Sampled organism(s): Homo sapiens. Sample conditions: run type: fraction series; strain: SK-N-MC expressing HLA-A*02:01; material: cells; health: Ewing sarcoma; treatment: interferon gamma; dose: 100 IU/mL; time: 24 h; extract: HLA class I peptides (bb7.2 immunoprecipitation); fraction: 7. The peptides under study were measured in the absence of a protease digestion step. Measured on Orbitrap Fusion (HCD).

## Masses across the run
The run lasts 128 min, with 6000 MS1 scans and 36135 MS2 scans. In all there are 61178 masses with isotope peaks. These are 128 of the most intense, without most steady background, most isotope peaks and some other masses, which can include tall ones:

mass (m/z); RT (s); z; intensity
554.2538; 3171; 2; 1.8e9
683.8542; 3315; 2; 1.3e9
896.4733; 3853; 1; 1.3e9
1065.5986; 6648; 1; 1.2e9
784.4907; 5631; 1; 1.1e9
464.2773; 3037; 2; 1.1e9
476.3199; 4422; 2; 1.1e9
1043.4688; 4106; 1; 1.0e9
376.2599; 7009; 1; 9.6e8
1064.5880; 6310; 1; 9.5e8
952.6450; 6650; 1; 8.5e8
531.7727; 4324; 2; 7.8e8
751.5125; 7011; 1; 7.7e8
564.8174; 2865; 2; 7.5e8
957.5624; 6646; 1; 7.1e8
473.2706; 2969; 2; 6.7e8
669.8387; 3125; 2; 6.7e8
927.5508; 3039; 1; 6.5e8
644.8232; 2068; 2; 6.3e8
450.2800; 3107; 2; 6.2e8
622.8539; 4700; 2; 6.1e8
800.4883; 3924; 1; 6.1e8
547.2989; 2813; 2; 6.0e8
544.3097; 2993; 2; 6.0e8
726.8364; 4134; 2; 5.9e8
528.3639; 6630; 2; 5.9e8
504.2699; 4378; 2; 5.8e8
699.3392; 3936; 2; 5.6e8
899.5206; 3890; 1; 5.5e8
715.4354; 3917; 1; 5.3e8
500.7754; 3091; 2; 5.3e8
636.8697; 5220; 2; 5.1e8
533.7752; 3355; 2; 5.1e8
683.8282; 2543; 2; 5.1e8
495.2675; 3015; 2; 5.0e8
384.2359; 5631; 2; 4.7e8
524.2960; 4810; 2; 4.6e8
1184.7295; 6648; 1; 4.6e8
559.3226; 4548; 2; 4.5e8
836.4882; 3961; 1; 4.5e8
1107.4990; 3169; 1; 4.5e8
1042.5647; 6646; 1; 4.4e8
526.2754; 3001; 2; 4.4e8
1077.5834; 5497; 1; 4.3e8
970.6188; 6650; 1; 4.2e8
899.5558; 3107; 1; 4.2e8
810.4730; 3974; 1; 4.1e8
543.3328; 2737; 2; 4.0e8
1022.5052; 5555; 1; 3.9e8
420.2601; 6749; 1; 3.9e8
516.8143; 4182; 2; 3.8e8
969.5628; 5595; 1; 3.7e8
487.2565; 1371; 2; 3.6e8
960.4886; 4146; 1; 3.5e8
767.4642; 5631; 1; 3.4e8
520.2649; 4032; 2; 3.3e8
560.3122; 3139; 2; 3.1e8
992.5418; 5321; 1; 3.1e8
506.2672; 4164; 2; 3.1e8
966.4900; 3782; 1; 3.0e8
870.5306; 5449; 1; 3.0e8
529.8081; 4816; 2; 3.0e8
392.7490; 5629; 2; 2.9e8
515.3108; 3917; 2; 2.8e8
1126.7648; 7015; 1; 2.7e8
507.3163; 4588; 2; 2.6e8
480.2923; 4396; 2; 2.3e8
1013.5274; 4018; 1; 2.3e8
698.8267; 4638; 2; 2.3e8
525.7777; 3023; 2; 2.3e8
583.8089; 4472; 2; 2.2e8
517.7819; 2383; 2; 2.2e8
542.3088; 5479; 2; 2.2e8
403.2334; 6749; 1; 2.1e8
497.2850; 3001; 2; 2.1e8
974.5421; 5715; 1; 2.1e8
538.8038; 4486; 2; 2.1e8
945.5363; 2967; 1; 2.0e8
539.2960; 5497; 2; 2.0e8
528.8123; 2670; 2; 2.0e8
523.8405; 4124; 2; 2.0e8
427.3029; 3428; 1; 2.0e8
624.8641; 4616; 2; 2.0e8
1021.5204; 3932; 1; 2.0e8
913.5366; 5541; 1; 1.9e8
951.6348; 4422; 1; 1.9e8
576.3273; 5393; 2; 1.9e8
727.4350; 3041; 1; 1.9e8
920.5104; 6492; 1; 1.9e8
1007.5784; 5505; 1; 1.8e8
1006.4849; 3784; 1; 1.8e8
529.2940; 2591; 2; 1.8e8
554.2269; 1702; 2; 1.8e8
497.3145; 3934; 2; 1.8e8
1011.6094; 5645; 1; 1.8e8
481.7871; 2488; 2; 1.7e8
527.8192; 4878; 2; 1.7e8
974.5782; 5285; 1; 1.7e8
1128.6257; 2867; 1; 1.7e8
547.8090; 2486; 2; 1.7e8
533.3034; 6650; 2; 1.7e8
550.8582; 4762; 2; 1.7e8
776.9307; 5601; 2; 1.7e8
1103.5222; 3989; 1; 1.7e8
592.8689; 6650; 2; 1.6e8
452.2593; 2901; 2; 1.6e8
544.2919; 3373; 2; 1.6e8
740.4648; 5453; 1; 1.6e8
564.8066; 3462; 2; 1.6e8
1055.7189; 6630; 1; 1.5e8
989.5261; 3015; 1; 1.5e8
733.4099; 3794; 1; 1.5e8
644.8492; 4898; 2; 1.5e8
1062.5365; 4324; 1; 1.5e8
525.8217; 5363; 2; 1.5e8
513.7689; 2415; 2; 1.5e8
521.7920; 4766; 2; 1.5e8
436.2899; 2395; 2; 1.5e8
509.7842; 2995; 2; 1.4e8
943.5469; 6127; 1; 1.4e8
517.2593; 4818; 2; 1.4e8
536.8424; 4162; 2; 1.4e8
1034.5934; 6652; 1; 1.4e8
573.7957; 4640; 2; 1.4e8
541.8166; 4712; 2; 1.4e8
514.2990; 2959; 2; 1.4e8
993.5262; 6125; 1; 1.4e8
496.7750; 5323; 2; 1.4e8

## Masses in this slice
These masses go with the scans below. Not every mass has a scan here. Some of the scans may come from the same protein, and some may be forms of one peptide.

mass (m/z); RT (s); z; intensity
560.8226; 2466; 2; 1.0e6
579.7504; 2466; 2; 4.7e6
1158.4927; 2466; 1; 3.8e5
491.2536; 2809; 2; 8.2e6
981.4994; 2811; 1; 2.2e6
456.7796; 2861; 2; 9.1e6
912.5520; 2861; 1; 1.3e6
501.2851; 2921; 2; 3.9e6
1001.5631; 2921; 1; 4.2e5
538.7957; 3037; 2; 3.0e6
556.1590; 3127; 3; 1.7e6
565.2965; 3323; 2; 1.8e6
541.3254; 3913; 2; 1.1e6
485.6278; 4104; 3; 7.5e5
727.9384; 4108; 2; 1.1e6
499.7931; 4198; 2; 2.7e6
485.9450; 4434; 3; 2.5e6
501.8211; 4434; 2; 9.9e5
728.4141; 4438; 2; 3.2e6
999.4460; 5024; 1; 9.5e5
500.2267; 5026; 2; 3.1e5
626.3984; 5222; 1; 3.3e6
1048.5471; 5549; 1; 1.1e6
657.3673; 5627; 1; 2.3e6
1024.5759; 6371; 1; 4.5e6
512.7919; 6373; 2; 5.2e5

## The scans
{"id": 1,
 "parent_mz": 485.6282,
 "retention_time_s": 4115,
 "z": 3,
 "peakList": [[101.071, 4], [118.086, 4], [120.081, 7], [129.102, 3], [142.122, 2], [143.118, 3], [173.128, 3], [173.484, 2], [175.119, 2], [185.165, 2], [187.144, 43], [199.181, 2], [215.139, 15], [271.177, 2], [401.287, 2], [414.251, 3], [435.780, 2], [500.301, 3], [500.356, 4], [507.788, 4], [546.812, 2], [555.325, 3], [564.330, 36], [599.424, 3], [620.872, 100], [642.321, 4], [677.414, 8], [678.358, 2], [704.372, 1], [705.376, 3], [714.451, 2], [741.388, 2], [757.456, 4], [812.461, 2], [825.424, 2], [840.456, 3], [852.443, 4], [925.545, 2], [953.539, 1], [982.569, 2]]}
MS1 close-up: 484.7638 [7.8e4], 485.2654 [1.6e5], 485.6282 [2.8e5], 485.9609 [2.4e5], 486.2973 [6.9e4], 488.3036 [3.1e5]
Assignment: TLIQERDVVIRL (near certain, 99%)
Protein: SWI/SNF-related matrix-associated actin-dependent regulator of chromatin subfamily A containing DEAD/H box 1 (SMARCAD1, Q9H4L7)
Identified fragments: 101.071 (immonium Q); 187.144 (a2); 215.139 (b2); 271.177 (y2-NH3); 401.287 (y3); 414.251 (y10+++); 435.780 (y7++); 500.301 (y8++); 500.356 (y4); 555.325 (y9-H2O++); 564.330 (y9++); 599.424 (y5); 620.872 (y10++); 677.414 (y11++); 714.451 (y6); 982.569 (y8-NH3)

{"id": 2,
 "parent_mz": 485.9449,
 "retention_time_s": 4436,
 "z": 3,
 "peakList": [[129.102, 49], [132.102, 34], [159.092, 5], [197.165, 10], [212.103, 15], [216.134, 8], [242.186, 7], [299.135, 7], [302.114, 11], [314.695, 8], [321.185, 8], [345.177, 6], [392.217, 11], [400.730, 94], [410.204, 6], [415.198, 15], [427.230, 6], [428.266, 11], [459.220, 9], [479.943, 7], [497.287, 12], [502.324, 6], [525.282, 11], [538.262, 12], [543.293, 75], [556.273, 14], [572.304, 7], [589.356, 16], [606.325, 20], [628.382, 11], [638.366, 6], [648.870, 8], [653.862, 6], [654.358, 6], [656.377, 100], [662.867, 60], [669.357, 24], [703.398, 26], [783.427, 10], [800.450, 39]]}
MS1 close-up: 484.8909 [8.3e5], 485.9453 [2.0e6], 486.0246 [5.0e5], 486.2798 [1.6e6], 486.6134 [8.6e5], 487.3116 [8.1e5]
Assignment: KLWDIPNSKEIL (near certain, 99%)
Protein: U3 small nucleolar RNA-associated protein 15 homolog (UTP15, Q8TED0)
Identified fragments: 132.102 (y1); 159.092 (immonium W); 212.103 (PN internal); 216.134 (SK internal); 242.186 (b2); 299.135 (PNS internal); 302.114 (WD internal); 345.177 (SKE internal); 392.217 (y7-NH3++); 400.730 (y7++); 415.198 (LWD internal); 427.230 (PNSK internal); 428.266 (b3); 459.220 (NSKE internal); 479.943 (prec-H2O+++); 502.324 (y4); 525.282 (b4-H2O); 543.293 (b4); 556.273 (PNSKE internal); 589.356 (y5); 606.325 (b10++); 628.382 (a5); 638.366 (b5-H2O); 653.862 (b11-H2O++); 654.358 (b11-NH3++); 656.377 (b5); 662.867 (b11++); 669.357 (PNSKEI internal); 703.398 (y6); 783.427 (y7-NH3); 800.450 (y7)

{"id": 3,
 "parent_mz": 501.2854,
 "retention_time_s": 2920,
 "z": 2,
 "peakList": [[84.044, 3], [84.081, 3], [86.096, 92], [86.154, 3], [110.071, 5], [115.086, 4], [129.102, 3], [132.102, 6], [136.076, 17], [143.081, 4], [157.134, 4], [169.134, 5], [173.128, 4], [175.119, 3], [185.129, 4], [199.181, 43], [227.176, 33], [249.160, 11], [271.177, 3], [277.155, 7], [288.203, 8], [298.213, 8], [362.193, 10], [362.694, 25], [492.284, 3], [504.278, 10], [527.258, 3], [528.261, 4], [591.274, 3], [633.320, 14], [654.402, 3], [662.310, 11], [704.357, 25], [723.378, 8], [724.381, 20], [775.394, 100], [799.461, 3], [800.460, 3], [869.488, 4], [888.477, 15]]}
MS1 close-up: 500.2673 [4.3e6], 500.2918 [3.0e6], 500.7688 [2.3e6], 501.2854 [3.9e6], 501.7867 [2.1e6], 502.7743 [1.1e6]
Assignment: ILAAETDRL (near certain, 99%)
Protein: DNA-directed RNA polymerase I subunit RPA49 (POLR1E, Q9GZS1)
Identified fragments: 84.044 (immonium E-H2O); 86.096 (immonium L/I); 115.086 (AA-CO internal); 132.102 (y1); 143.081 (AA internal); 157.134 (LA-CO internal); 185.129 (LA internal); 199.181 (a2); 227.176 (b2); 271.177 (y2-NH3); 288.203 (y2); 298.213 (b3); 492.284 (prec-H2O++); 504.278 (y4); 633.320 (y5); 704.357 (y6); 775.394 (y7); 888.477 (y8)

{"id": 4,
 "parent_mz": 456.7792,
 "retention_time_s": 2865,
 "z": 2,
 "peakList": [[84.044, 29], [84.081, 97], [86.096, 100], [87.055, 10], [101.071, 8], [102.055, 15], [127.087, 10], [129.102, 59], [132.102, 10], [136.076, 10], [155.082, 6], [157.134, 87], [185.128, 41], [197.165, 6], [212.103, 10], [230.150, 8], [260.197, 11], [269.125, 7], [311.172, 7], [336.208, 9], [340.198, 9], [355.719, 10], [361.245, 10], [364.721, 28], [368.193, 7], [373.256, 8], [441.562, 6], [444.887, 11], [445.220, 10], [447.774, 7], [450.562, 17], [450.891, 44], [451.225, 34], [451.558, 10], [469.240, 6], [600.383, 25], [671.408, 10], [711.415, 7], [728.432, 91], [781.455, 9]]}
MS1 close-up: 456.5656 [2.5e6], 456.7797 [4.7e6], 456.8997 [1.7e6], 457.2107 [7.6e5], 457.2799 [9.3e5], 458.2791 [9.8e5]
Assignment: ALGPNVTKI (near certain, 99%)
Protein: Zinc finger CCCH domain-containing protein 15 (ZC3H15, Q8WU90)
Identified fragments: 84.081 (immonium K-NH3); 86.096 (immonium L/I); 87.055 (immonium N); 127.087 (GP-CO internal); 132.102 (y1); 155.082 (GP internal); 157.134 (a2); 185.128 (b2); 212.103 (PN internal); 230.150 (TK internal); 260.197 (y2); 269.125 (GPN internal); 311.172 (PNV internal); 336.208 (y6++); 361.245 (y3); 364.721 (y7++); 368.193 (GPNV internal); 447.774 (prec-H2O++); 671.408 (y6); 728.432 (y7); 781.455 (b8)

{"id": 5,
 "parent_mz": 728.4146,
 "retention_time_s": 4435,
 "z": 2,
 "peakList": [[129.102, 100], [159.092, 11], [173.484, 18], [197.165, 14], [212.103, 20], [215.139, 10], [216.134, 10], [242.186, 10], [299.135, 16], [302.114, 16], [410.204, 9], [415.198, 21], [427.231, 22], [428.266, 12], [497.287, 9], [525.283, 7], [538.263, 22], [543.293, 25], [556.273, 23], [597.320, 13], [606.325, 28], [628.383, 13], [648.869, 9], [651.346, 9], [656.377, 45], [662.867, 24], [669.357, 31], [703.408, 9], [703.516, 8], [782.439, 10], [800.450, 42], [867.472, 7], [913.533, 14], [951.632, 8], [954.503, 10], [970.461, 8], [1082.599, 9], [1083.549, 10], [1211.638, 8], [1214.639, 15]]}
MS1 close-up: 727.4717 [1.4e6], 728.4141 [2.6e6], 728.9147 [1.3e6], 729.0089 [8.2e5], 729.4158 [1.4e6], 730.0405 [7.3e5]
Same neutral mass as scan 2, in a different charge state and at about the same time. Shared peaks include that scan's b2, b3, b4, b5, b10++, b11++ and y7.
Assignment: KLWDIPNSKEIL (near certain, 99%)
Protein: U3 small nucleolar RNA-associated protein 15 homolog (UTP15, Q8TED0)
Identified fragments: 159.092 (immonium W); 212.103 (PN internal); 216.134 (SK internal); 242.186 (b2); 299.135 (PNS internal); 302.114 (WD internal); 415.198 (LWD internal); 427.231 (PNSK internal); 428.266 (b3); 525.283 (b4-H2O); 543.293 (b4); 556.273 (PNSKE internal); 597.320 (b10-H2O++); 606.325 (b10++); 628.383 (a5); 656.377 (b5); 662.867 (b11++); 669.357 (PNSKEI internal); 782.439 (y7-H2O); 800.450 (y7); 867.472 (b7); 913.533 (y8); 954.503 (b8); 1082.599 (b9); 1211.638 (b10); 1214.639 (y10)

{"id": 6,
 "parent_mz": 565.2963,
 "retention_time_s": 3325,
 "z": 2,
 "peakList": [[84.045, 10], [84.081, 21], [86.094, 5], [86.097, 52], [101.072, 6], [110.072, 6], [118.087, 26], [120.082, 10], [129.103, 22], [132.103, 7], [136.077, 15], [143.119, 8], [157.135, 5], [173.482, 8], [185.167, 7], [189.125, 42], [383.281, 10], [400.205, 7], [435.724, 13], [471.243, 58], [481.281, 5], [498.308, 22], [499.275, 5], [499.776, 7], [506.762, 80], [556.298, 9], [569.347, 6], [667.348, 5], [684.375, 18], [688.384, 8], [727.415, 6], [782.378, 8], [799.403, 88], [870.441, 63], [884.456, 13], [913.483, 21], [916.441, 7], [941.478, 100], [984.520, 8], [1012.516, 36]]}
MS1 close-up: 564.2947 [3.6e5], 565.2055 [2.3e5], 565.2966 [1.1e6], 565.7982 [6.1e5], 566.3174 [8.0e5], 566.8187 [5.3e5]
Assignment: RLLDADDAAAV (near certain, 99%)
Protein: Tribbles homolog 1 (TRIB1, Q96RU8)
Identified fragments: 86.097 (immonium L/I); 118.087 (y1); 189.125 (y2); 383.281 (b3); 400.205 (b7++); 435.724 (b8++); 471.243 (b9++); 481.281 (b4-NH3); 498.308 (b4); 506.762 (b10++); 556.298 (prec-H2O++); 569.347 (b5); 667.348 (b6-NH3); 684.375 (b6); 782.378 (b7-NH3); 799.403 (b7); 870.441 (b8); 913.483 (a9); 941.478 (b9); 984.520 (a10); 1012.516 (b10)

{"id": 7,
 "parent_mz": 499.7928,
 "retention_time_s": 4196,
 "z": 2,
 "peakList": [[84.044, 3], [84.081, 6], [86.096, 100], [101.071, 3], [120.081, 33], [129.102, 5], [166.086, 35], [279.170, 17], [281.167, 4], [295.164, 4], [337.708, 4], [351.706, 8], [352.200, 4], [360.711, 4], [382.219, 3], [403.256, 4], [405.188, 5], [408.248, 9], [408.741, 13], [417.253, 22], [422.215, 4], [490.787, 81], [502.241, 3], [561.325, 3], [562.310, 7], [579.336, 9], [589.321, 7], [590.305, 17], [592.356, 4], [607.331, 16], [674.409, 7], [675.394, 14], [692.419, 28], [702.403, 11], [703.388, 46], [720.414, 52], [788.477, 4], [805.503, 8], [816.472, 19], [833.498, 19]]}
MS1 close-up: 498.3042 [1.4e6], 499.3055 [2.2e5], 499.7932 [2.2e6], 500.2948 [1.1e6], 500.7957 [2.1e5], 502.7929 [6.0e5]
Assignment: QPRGPALLF (near certain, 99%)
Protein: Tribbles homolog 1 (TRIB1, Q96RU8)
Identified fragments: 84.044 (immonium Q-NH3); 86.096 (immonium L/I); 101.071 (a1); 120.081 (immonium F); 166.086 (y1); 279.170 (y2); 295.164 (b6-H2O++); 351.706 (b7-H2O++); 352.200 (b7-NH3++); 360.711 (b7++); 382.219 (b3); 408.248 (b8-H2O++); 408.741 (b8-NH3++); 417.253 (b8++); 422.215 (b4-NH3); 490.787 (prec-H2O++); 579.336 (a6); 589.321 (b6-H2O); 590.305 (b6-NH3); 592.356 (PRGPAL internal); 607.331 (b6); 692.419 (a7); 702.403 (b7-H2O); 703.388 (b7-NH3); 720.414 (b7); 805.503 (a8); 816.472 (b8-NH3); 833.498 (b8)

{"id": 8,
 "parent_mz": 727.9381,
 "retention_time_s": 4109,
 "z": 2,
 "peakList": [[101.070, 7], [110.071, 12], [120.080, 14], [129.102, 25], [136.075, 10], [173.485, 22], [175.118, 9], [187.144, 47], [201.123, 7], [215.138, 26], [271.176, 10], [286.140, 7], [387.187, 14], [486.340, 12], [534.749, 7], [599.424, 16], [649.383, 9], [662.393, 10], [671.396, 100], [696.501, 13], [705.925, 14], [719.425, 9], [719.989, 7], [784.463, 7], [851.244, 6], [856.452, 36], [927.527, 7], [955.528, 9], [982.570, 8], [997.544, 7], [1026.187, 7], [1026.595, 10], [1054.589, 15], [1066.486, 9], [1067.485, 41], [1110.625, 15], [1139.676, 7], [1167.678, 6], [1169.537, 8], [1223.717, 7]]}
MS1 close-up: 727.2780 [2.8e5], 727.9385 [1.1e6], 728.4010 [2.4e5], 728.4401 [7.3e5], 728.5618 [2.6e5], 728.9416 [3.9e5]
Assignment: TLIQERDVVIRL (near certain, 98%)
Protein: SWI/SNF-related matrix-associated actin-dependent regulator of chromatin subfamily A containing DEAD/H box 1 (SMARCAD1, Q9H4L7)
Identified fragments: 101.070 (immonium Q); 187.144 (a2); 215.138 (b2); 271.176 (y2-NH3); 599.424 (y5); 662.393 (b11++); 719.425 (prec-NH3++); 856.452 (b7); 927.527 (a8); 955.528 (b8); 982.570 (y8-NH3); 1026.595 (a9); 1054.589 (b9); 1110.625 (y9-NH3); 1139.676 (a10); 1167.678 (b10); 1223.717 (y10-NH3)

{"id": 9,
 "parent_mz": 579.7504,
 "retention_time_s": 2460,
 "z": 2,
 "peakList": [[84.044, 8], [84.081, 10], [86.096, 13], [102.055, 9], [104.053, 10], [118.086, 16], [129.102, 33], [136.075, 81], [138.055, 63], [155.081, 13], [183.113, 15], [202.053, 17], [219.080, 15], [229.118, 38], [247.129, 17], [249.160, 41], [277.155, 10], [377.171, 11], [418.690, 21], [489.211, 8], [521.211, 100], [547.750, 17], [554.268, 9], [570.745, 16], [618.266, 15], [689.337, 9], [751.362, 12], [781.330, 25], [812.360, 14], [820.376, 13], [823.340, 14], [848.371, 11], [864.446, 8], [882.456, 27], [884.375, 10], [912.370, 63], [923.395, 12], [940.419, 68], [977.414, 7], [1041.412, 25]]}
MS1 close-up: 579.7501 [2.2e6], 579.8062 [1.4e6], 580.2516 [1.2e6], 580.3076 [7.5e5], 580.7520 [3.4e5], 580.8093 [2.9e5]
Assignment: AM(ox)QDRYMEV (near certain, 99%)
Protein: Splicing factor 3A subunit 3 (SF3A3, Q12874)
Identified fragments: 84.044 (immonium E-H2O); 102.055 (immonium E); 104.053 (immonium M); 118.086 (y1); 136.075 (immonium Y); 155.081 (b2-CH4SO); 219.080 (b2); 229.118 (y2-H2O); 247.129 (y2); 521.211 (b8++); 547.750 (prec-CH4SO++); 554.268 (b5-CH4SO); 570.745 (prec-H2O++); 618.266 (b5); 781.330 (b6); 812.360 (y6); 848.371 (b7-CH4SO); 884.375 (a7); 912.370 (b7); 923.395 (y7-NH3); 940.419 (y7); 977.414 (b8-CH4SO); 1041.412 (b8)

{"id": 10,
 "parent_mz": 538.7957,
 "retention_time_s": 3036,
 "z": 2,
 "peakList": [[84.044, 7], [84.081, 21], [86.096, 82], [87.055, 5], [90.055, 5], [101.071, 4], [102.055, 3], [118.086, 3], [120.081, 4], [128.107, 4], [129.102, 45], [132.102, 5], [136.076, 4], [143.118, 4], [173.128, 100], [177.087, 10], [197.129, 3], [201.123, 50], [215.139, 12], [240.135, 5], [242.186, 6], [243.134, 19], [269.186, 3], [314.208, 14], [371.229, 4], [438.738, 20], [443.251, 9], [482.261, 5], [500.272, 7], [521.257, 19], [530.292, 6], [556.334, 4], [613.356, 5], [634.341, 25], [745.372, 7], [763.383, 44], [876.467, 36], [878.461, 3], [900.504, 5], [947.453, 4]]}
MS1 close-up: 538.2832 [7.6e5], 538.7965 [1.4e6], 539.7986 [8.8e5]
Assignment: SLIELKESSA (near certain, 99%)
Protein: THO complex subunit 2 (THOC2, Q8NI27)
Identified fragments: 84.044 (immonium E-H2O); 84.081 (immonium K-NH3); 86.096 (immonium L/I); 90.055 (y1); 102.055 (immonium E); 173.128 (a2); 177.087 (y2); 201.123 (b2); 215.139 (IE-CO internal); 242.186 (LK internal); 243.134 (IE internal); 314.208 (b3); 371.229 (ELK internal); 438.738 (y8++); 443.251 (b4); 500.272 (ELKE internal); 521.257 (y5); 556.334 (b5); 634.341 (y6); 745.372 (y7-H2O); 763.383 (y7); 876.467 (y8); 900.504 (b8)

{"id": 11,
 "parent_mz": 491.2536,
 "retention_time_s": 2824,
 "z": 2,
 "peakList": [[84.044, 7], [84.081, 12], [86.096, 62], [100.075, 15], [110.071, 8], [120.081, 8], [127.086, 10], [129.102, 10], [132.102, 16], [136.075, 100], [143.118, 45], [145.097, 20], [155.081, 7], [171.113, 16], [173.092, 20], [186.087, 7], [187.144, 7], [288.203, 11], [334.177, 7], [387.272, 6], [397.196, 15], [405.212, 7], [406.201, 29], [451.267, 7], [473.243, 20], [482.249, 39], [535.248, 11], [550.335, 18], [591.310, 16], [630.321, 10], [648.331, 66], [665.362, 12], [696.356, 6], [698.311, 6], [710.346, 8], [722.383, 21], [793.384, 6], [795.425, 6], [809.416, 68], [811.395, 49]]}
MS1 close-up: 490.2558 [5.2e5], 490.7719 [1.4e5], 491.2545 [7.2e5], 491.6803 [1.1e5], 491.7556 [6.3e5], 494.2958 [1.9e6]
Assignment: ATSGDYLRV (near certain, 98%)
Protein: DDB1- and CUL4-associated factor 7 (DCAF7, P61962)
Identified fragments: 86.096 (immonium L/I); 100.075 (y1-H2O); 136.075 (immonium Y); 145.097 (a2); 155.081 (b2-H2O); 173.092 (b2); 387.272 (y3); 405.212 (y7++); 482.249 (prec-H2O++); 550.335 (y4); 648.331 (y5-NH3); 665.362 (y5); 722.383 (y6); 809.416 (y7)

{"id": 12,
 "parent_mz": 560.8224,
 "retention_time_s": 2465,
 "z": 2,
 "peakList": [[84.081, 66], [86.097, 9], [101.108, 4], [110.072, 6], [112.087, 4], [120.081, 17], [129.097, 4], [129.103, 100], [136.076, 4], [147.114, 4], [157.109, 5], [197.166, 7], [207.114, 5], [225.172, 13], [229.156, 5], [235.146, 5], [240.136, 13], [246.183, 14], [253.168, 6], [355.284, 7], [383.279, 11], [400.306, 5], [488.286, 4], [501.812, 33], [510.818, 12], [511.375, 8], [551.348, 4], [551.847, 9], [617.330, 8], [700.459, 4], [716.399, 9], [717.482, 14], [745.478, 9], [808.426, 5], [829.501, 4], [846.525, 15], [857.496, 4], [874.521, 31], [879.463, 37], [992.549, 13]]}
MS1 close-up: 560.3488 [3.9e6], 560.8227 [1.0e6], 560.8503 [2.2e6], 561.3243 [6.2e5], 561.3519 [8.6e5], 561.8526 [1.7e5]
Assignment: KIYVEIERA (near certain, 99%)
Protein: 26S proteasome non-ATPase regulatory subunit 12 (PSMD12, O00232)
Identified fragments: 84.081 (immonium K-NH3); 86.097 (immonium L/I); 101.108 (a1); 112.087 (immonium R-NH3); 136.076 (immonium Y); 488.286 (y4); 617.330 (y5); 716.399 (y6); 879.463 (y7); 992.549 (y8)
Further peaks fit a co-eluting peptide: RLIKSFEKV, charge 2, m/z 560.35; its peaks: 246.183 (y2); 383.279 (b3); 511.375 (b4); 745.478 (b6); 874.521 (b7)

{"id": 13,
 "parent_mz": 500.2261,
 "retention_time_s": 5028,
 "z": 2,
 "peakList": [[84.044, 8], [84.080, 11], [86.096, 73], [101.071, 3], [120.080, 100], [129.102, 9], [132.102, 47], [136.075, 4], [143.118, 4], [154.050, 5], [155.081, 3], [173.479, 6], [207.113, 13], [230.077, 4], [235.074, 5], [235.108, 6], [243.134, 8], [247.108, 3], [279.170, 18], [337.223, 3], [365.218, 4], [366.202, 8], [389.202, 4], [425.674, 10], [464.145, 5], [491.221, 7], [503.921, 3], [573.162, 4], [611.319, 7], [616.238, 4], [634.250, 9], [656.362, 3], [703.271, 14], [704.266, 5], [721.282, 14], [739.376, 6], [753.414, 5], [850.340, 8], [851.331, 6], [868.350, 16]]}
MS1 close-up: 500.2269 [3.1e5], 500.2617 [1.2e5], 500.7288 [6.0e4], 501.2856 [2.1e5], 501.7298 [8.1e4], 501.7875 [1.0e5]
Assignment: SM(ox)NDGLSFI (near certain, 99%)
Protein: Anthrax toxin receptor 1 (ANTXR1, Q9H6X2)
Identified fragments: 86.096 (immonium L/I); 120.080 (immonium F); 132.102 (y1); 207.113 (SF-CO internal); 230.077 (ND internal); 235.074 (b2); 235.108 (SF internal); 279.170 (y2); 366.202 (y3); 464.145 (b4); 491.221 (prec-H2O++); 616.238 (b6-H2O); 634.250 (b6); 703.271 (b7-H2O); 721.282 (b7); 850.340 (b8-H2O); 851.331 (b8-NH3); 868.350 (b8)

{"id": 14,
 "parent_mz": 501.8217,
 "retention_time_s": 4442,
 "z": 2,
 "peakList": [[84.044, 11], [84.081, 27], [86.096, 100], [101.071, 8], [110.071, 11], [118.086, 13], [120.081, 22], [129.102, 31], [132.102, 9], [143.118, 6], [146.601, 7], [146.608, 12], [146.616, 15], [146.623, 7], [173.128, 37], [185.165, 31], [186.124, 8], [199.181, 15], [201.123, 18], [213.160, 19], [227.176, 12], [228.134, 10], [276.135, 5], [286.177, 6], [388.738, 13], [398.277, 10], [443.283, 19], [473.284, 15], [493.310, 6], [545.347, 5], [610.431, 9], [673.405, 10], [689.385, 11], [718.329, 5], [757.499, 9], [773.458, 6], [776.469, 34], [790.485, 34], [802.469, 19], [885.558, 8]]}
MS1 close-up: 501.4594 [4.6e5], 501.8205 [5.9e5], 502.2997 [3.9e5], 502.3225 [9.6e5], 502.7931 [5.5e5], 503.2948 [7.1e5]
Assignment: VLGKVIFQV (near certain, 99%)
Protein: Piezo-type mechanosensitive ion channel component 2 (PIEZO2, Q9H5I5)
Identified fragments: 84.044 (immonium Q-NH3); 84.081 (immonium K-NH3); 86.096 (immonium L/I); 101.071 (immonium Q); 118.086 (y1); 120.081 (immonium F); 185.165 (a2); 186.124 (GK internal); 213.160 (b2); 228.134 (y2-H2O); 276.135 (FQ internal); 398.277 (b4); 443.283 (b8++); 493.310 (prec-NH3++); 610.431 (b6); 757.499 (b7); 773.458 (y7-NH3); 790.485 (y7); 885.558 (b8)

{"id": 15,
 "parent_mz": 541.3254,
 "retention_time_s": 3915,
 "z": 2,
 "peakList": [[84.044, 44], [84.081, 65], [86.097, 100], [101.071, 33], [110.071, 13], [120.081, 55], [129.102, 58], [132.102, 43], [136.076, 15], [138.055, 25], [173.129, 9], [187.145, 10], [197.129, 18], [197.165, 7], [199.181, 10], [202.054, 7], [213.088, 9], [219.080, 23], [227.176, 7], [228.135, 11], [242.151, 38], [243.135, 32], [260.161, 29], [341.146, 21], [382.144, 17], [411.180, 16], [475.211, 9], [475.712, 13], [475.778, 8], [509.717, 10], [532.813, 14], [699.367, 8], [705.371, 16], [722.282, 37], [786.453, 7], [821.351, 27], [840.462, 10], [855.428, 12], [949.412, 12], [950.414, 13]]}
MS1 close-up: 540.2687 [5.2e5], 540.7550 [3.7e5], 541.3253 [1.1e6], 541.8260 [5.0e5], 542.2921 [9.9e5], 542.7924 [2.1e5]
Assignment: KLAKFSFQI (very likely, 90%)
Protein: Spatacsin (SPG11, Q96JI7)
Identified fragments: 84.044 (immonium Q-NH3); 84.081 (immonium K-NH3); 86.097 (immonium L/I); 101.071 (immonium Q); 120.081 (immonium F); 132.102 (y1); 242.151 (y2-H2O); 243.135 (y2-NH3); 260.161 (y2); 475.778 (b8++); 532.813 (prec-NH3++); 840.462 (y7)
Further peaks fit a co-eluting peptide: AM(ox)YPDQVQL, charge 2, m/z 540.76; its peaks: 219.080 (b2); 382.144 (b3); 699.367 (y6); 722.282 (b6); 821.351 (b7); 949.412 (b8)

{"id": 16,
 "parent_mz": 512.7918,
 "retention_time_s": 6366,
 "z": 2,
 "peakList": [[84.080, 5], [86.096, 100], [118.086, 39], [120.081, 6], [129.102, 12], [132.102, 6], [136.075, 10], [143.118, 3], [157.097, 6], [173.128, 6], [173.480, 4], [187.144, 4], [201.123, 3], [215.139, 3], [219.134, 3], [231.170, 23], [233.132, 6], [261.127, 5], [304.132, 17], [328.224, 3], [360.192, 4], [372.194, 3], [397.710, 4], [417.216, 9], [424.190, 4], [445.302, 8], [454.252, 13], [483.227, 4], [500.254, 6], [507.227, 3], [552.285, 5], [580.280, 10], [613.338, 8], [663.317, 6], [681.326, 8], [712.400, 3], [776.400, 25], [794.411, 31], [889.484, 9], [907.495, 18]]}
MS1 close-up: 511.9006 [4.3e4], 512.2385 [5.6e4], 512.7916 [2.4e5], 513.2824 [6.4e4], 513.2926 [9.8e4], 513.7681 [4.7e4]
Assignment: GVM(ox)LYTLLV (near certain, 99%)
Protein: Tribbles homolog 1 (TRIB1, Q96RU8)
Identified fragments: 86.096 (immonium L/I); 118.086 (y1); 129.102 (a2); 136.075 (immonium Y); 157.097 (b2); 187.144 (TL-CO internal); 215.139 (TL internal); 231.170 (y2); 233.132 (M(ox)L-CO internal); 261.127 (M(ox)L internal); 304.132 (b3); 328.224 (TLL internal); 360.192 (VM(ox)L internal); 417.216 (b4); 424.190 (M(ox)LY internal); 445.302 (y4); 552.285 (a5); 580.280 (b5); 663.317 (b6-H2O); 681.326 (b6); 776.400 (b7-H2O); 794.411 (b7); 889.484 (b8-H2O); 907.495 (b8)

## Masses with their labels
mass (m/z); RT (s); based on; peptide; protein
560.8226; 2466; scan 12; KIYVEIERA; PSMD12
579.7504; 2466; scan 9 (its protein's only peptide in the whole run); AM(ox)QDRYMEV; SF3A3 (rests on one peptide)
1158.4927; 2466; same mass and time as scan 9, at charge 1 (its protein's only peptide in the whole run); AM(ox)QDRYMEV; SF3A3 (rests on one peptide)
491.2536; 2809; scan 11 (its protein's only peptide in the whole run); ATSGDYLRV; DCAF7 (rests on one peptide)
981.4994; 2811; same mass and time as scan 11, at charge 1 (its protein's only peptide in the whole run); ATSGDYLRV; DCAF7 (rests on one peptide)
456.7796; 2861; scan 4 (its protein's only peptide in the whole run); ALGPNVTKI; ZC3H15 (rests on one peptide)
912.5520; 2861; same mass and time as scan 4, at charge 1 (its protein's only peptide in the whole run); ALGPNVTKI; ZC3H15 (rests on one peptide)
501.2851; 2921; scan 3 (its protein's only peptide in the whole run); ILAAETDRL; POLR1E (rests on one peptide)
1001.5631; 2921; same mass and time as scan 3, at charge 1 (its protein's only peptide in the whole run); ILAAETDRL; POLR1E (rests on one peptide)
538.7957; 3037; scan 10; SLIELKESSA; THOC2
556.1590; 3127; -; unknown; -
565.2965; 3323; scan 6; RLLDADDAAAV; TRIB1
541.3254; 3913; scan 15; KLAKFSFQI; SPG11
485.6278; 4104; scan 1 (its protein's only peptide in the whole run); TLIQERDVVIRL; SMARCAD1 (rests on one peptide)
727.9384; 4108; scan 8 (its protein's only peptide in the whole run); TLIQERDVVIRL; SMARCAD1 (rests on one peptide)
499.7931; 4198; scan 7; QPRGPALLF; TRIB1
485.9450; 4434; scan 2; KLWDIPNSKEIL; UTP15
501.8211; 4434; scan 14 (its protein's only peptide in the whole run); VLGKVIFQV; PIEZO2 (rests on one peptide)
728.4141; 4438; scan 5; KLWDIPNSKEIL; UTP15
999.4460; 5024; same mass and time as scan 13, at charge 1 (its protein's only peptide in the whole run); SM(ox)NDGLSFI; ANTXR1 (rests on one peptide)
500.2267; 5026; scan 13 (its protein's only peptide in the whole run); SM(ox)NDGLSFI; ANTXR1 (rests on one peptide)
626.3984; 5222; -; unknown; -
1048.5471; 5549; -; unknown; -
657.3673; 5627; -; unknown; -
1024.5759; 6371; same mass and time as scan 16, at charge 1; GVM(ox)LYTLLV; TRIB1
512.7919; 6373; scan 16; GVM(ox)LYTLLV; TRIB1

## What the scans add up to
- Scans 6, 7 and 16: 3 peptides of Tribbles homolog 1 (TRIB1, Q96RU8). These scans cover residues 15-23, 33-43 and 271-279 of its 372 residues.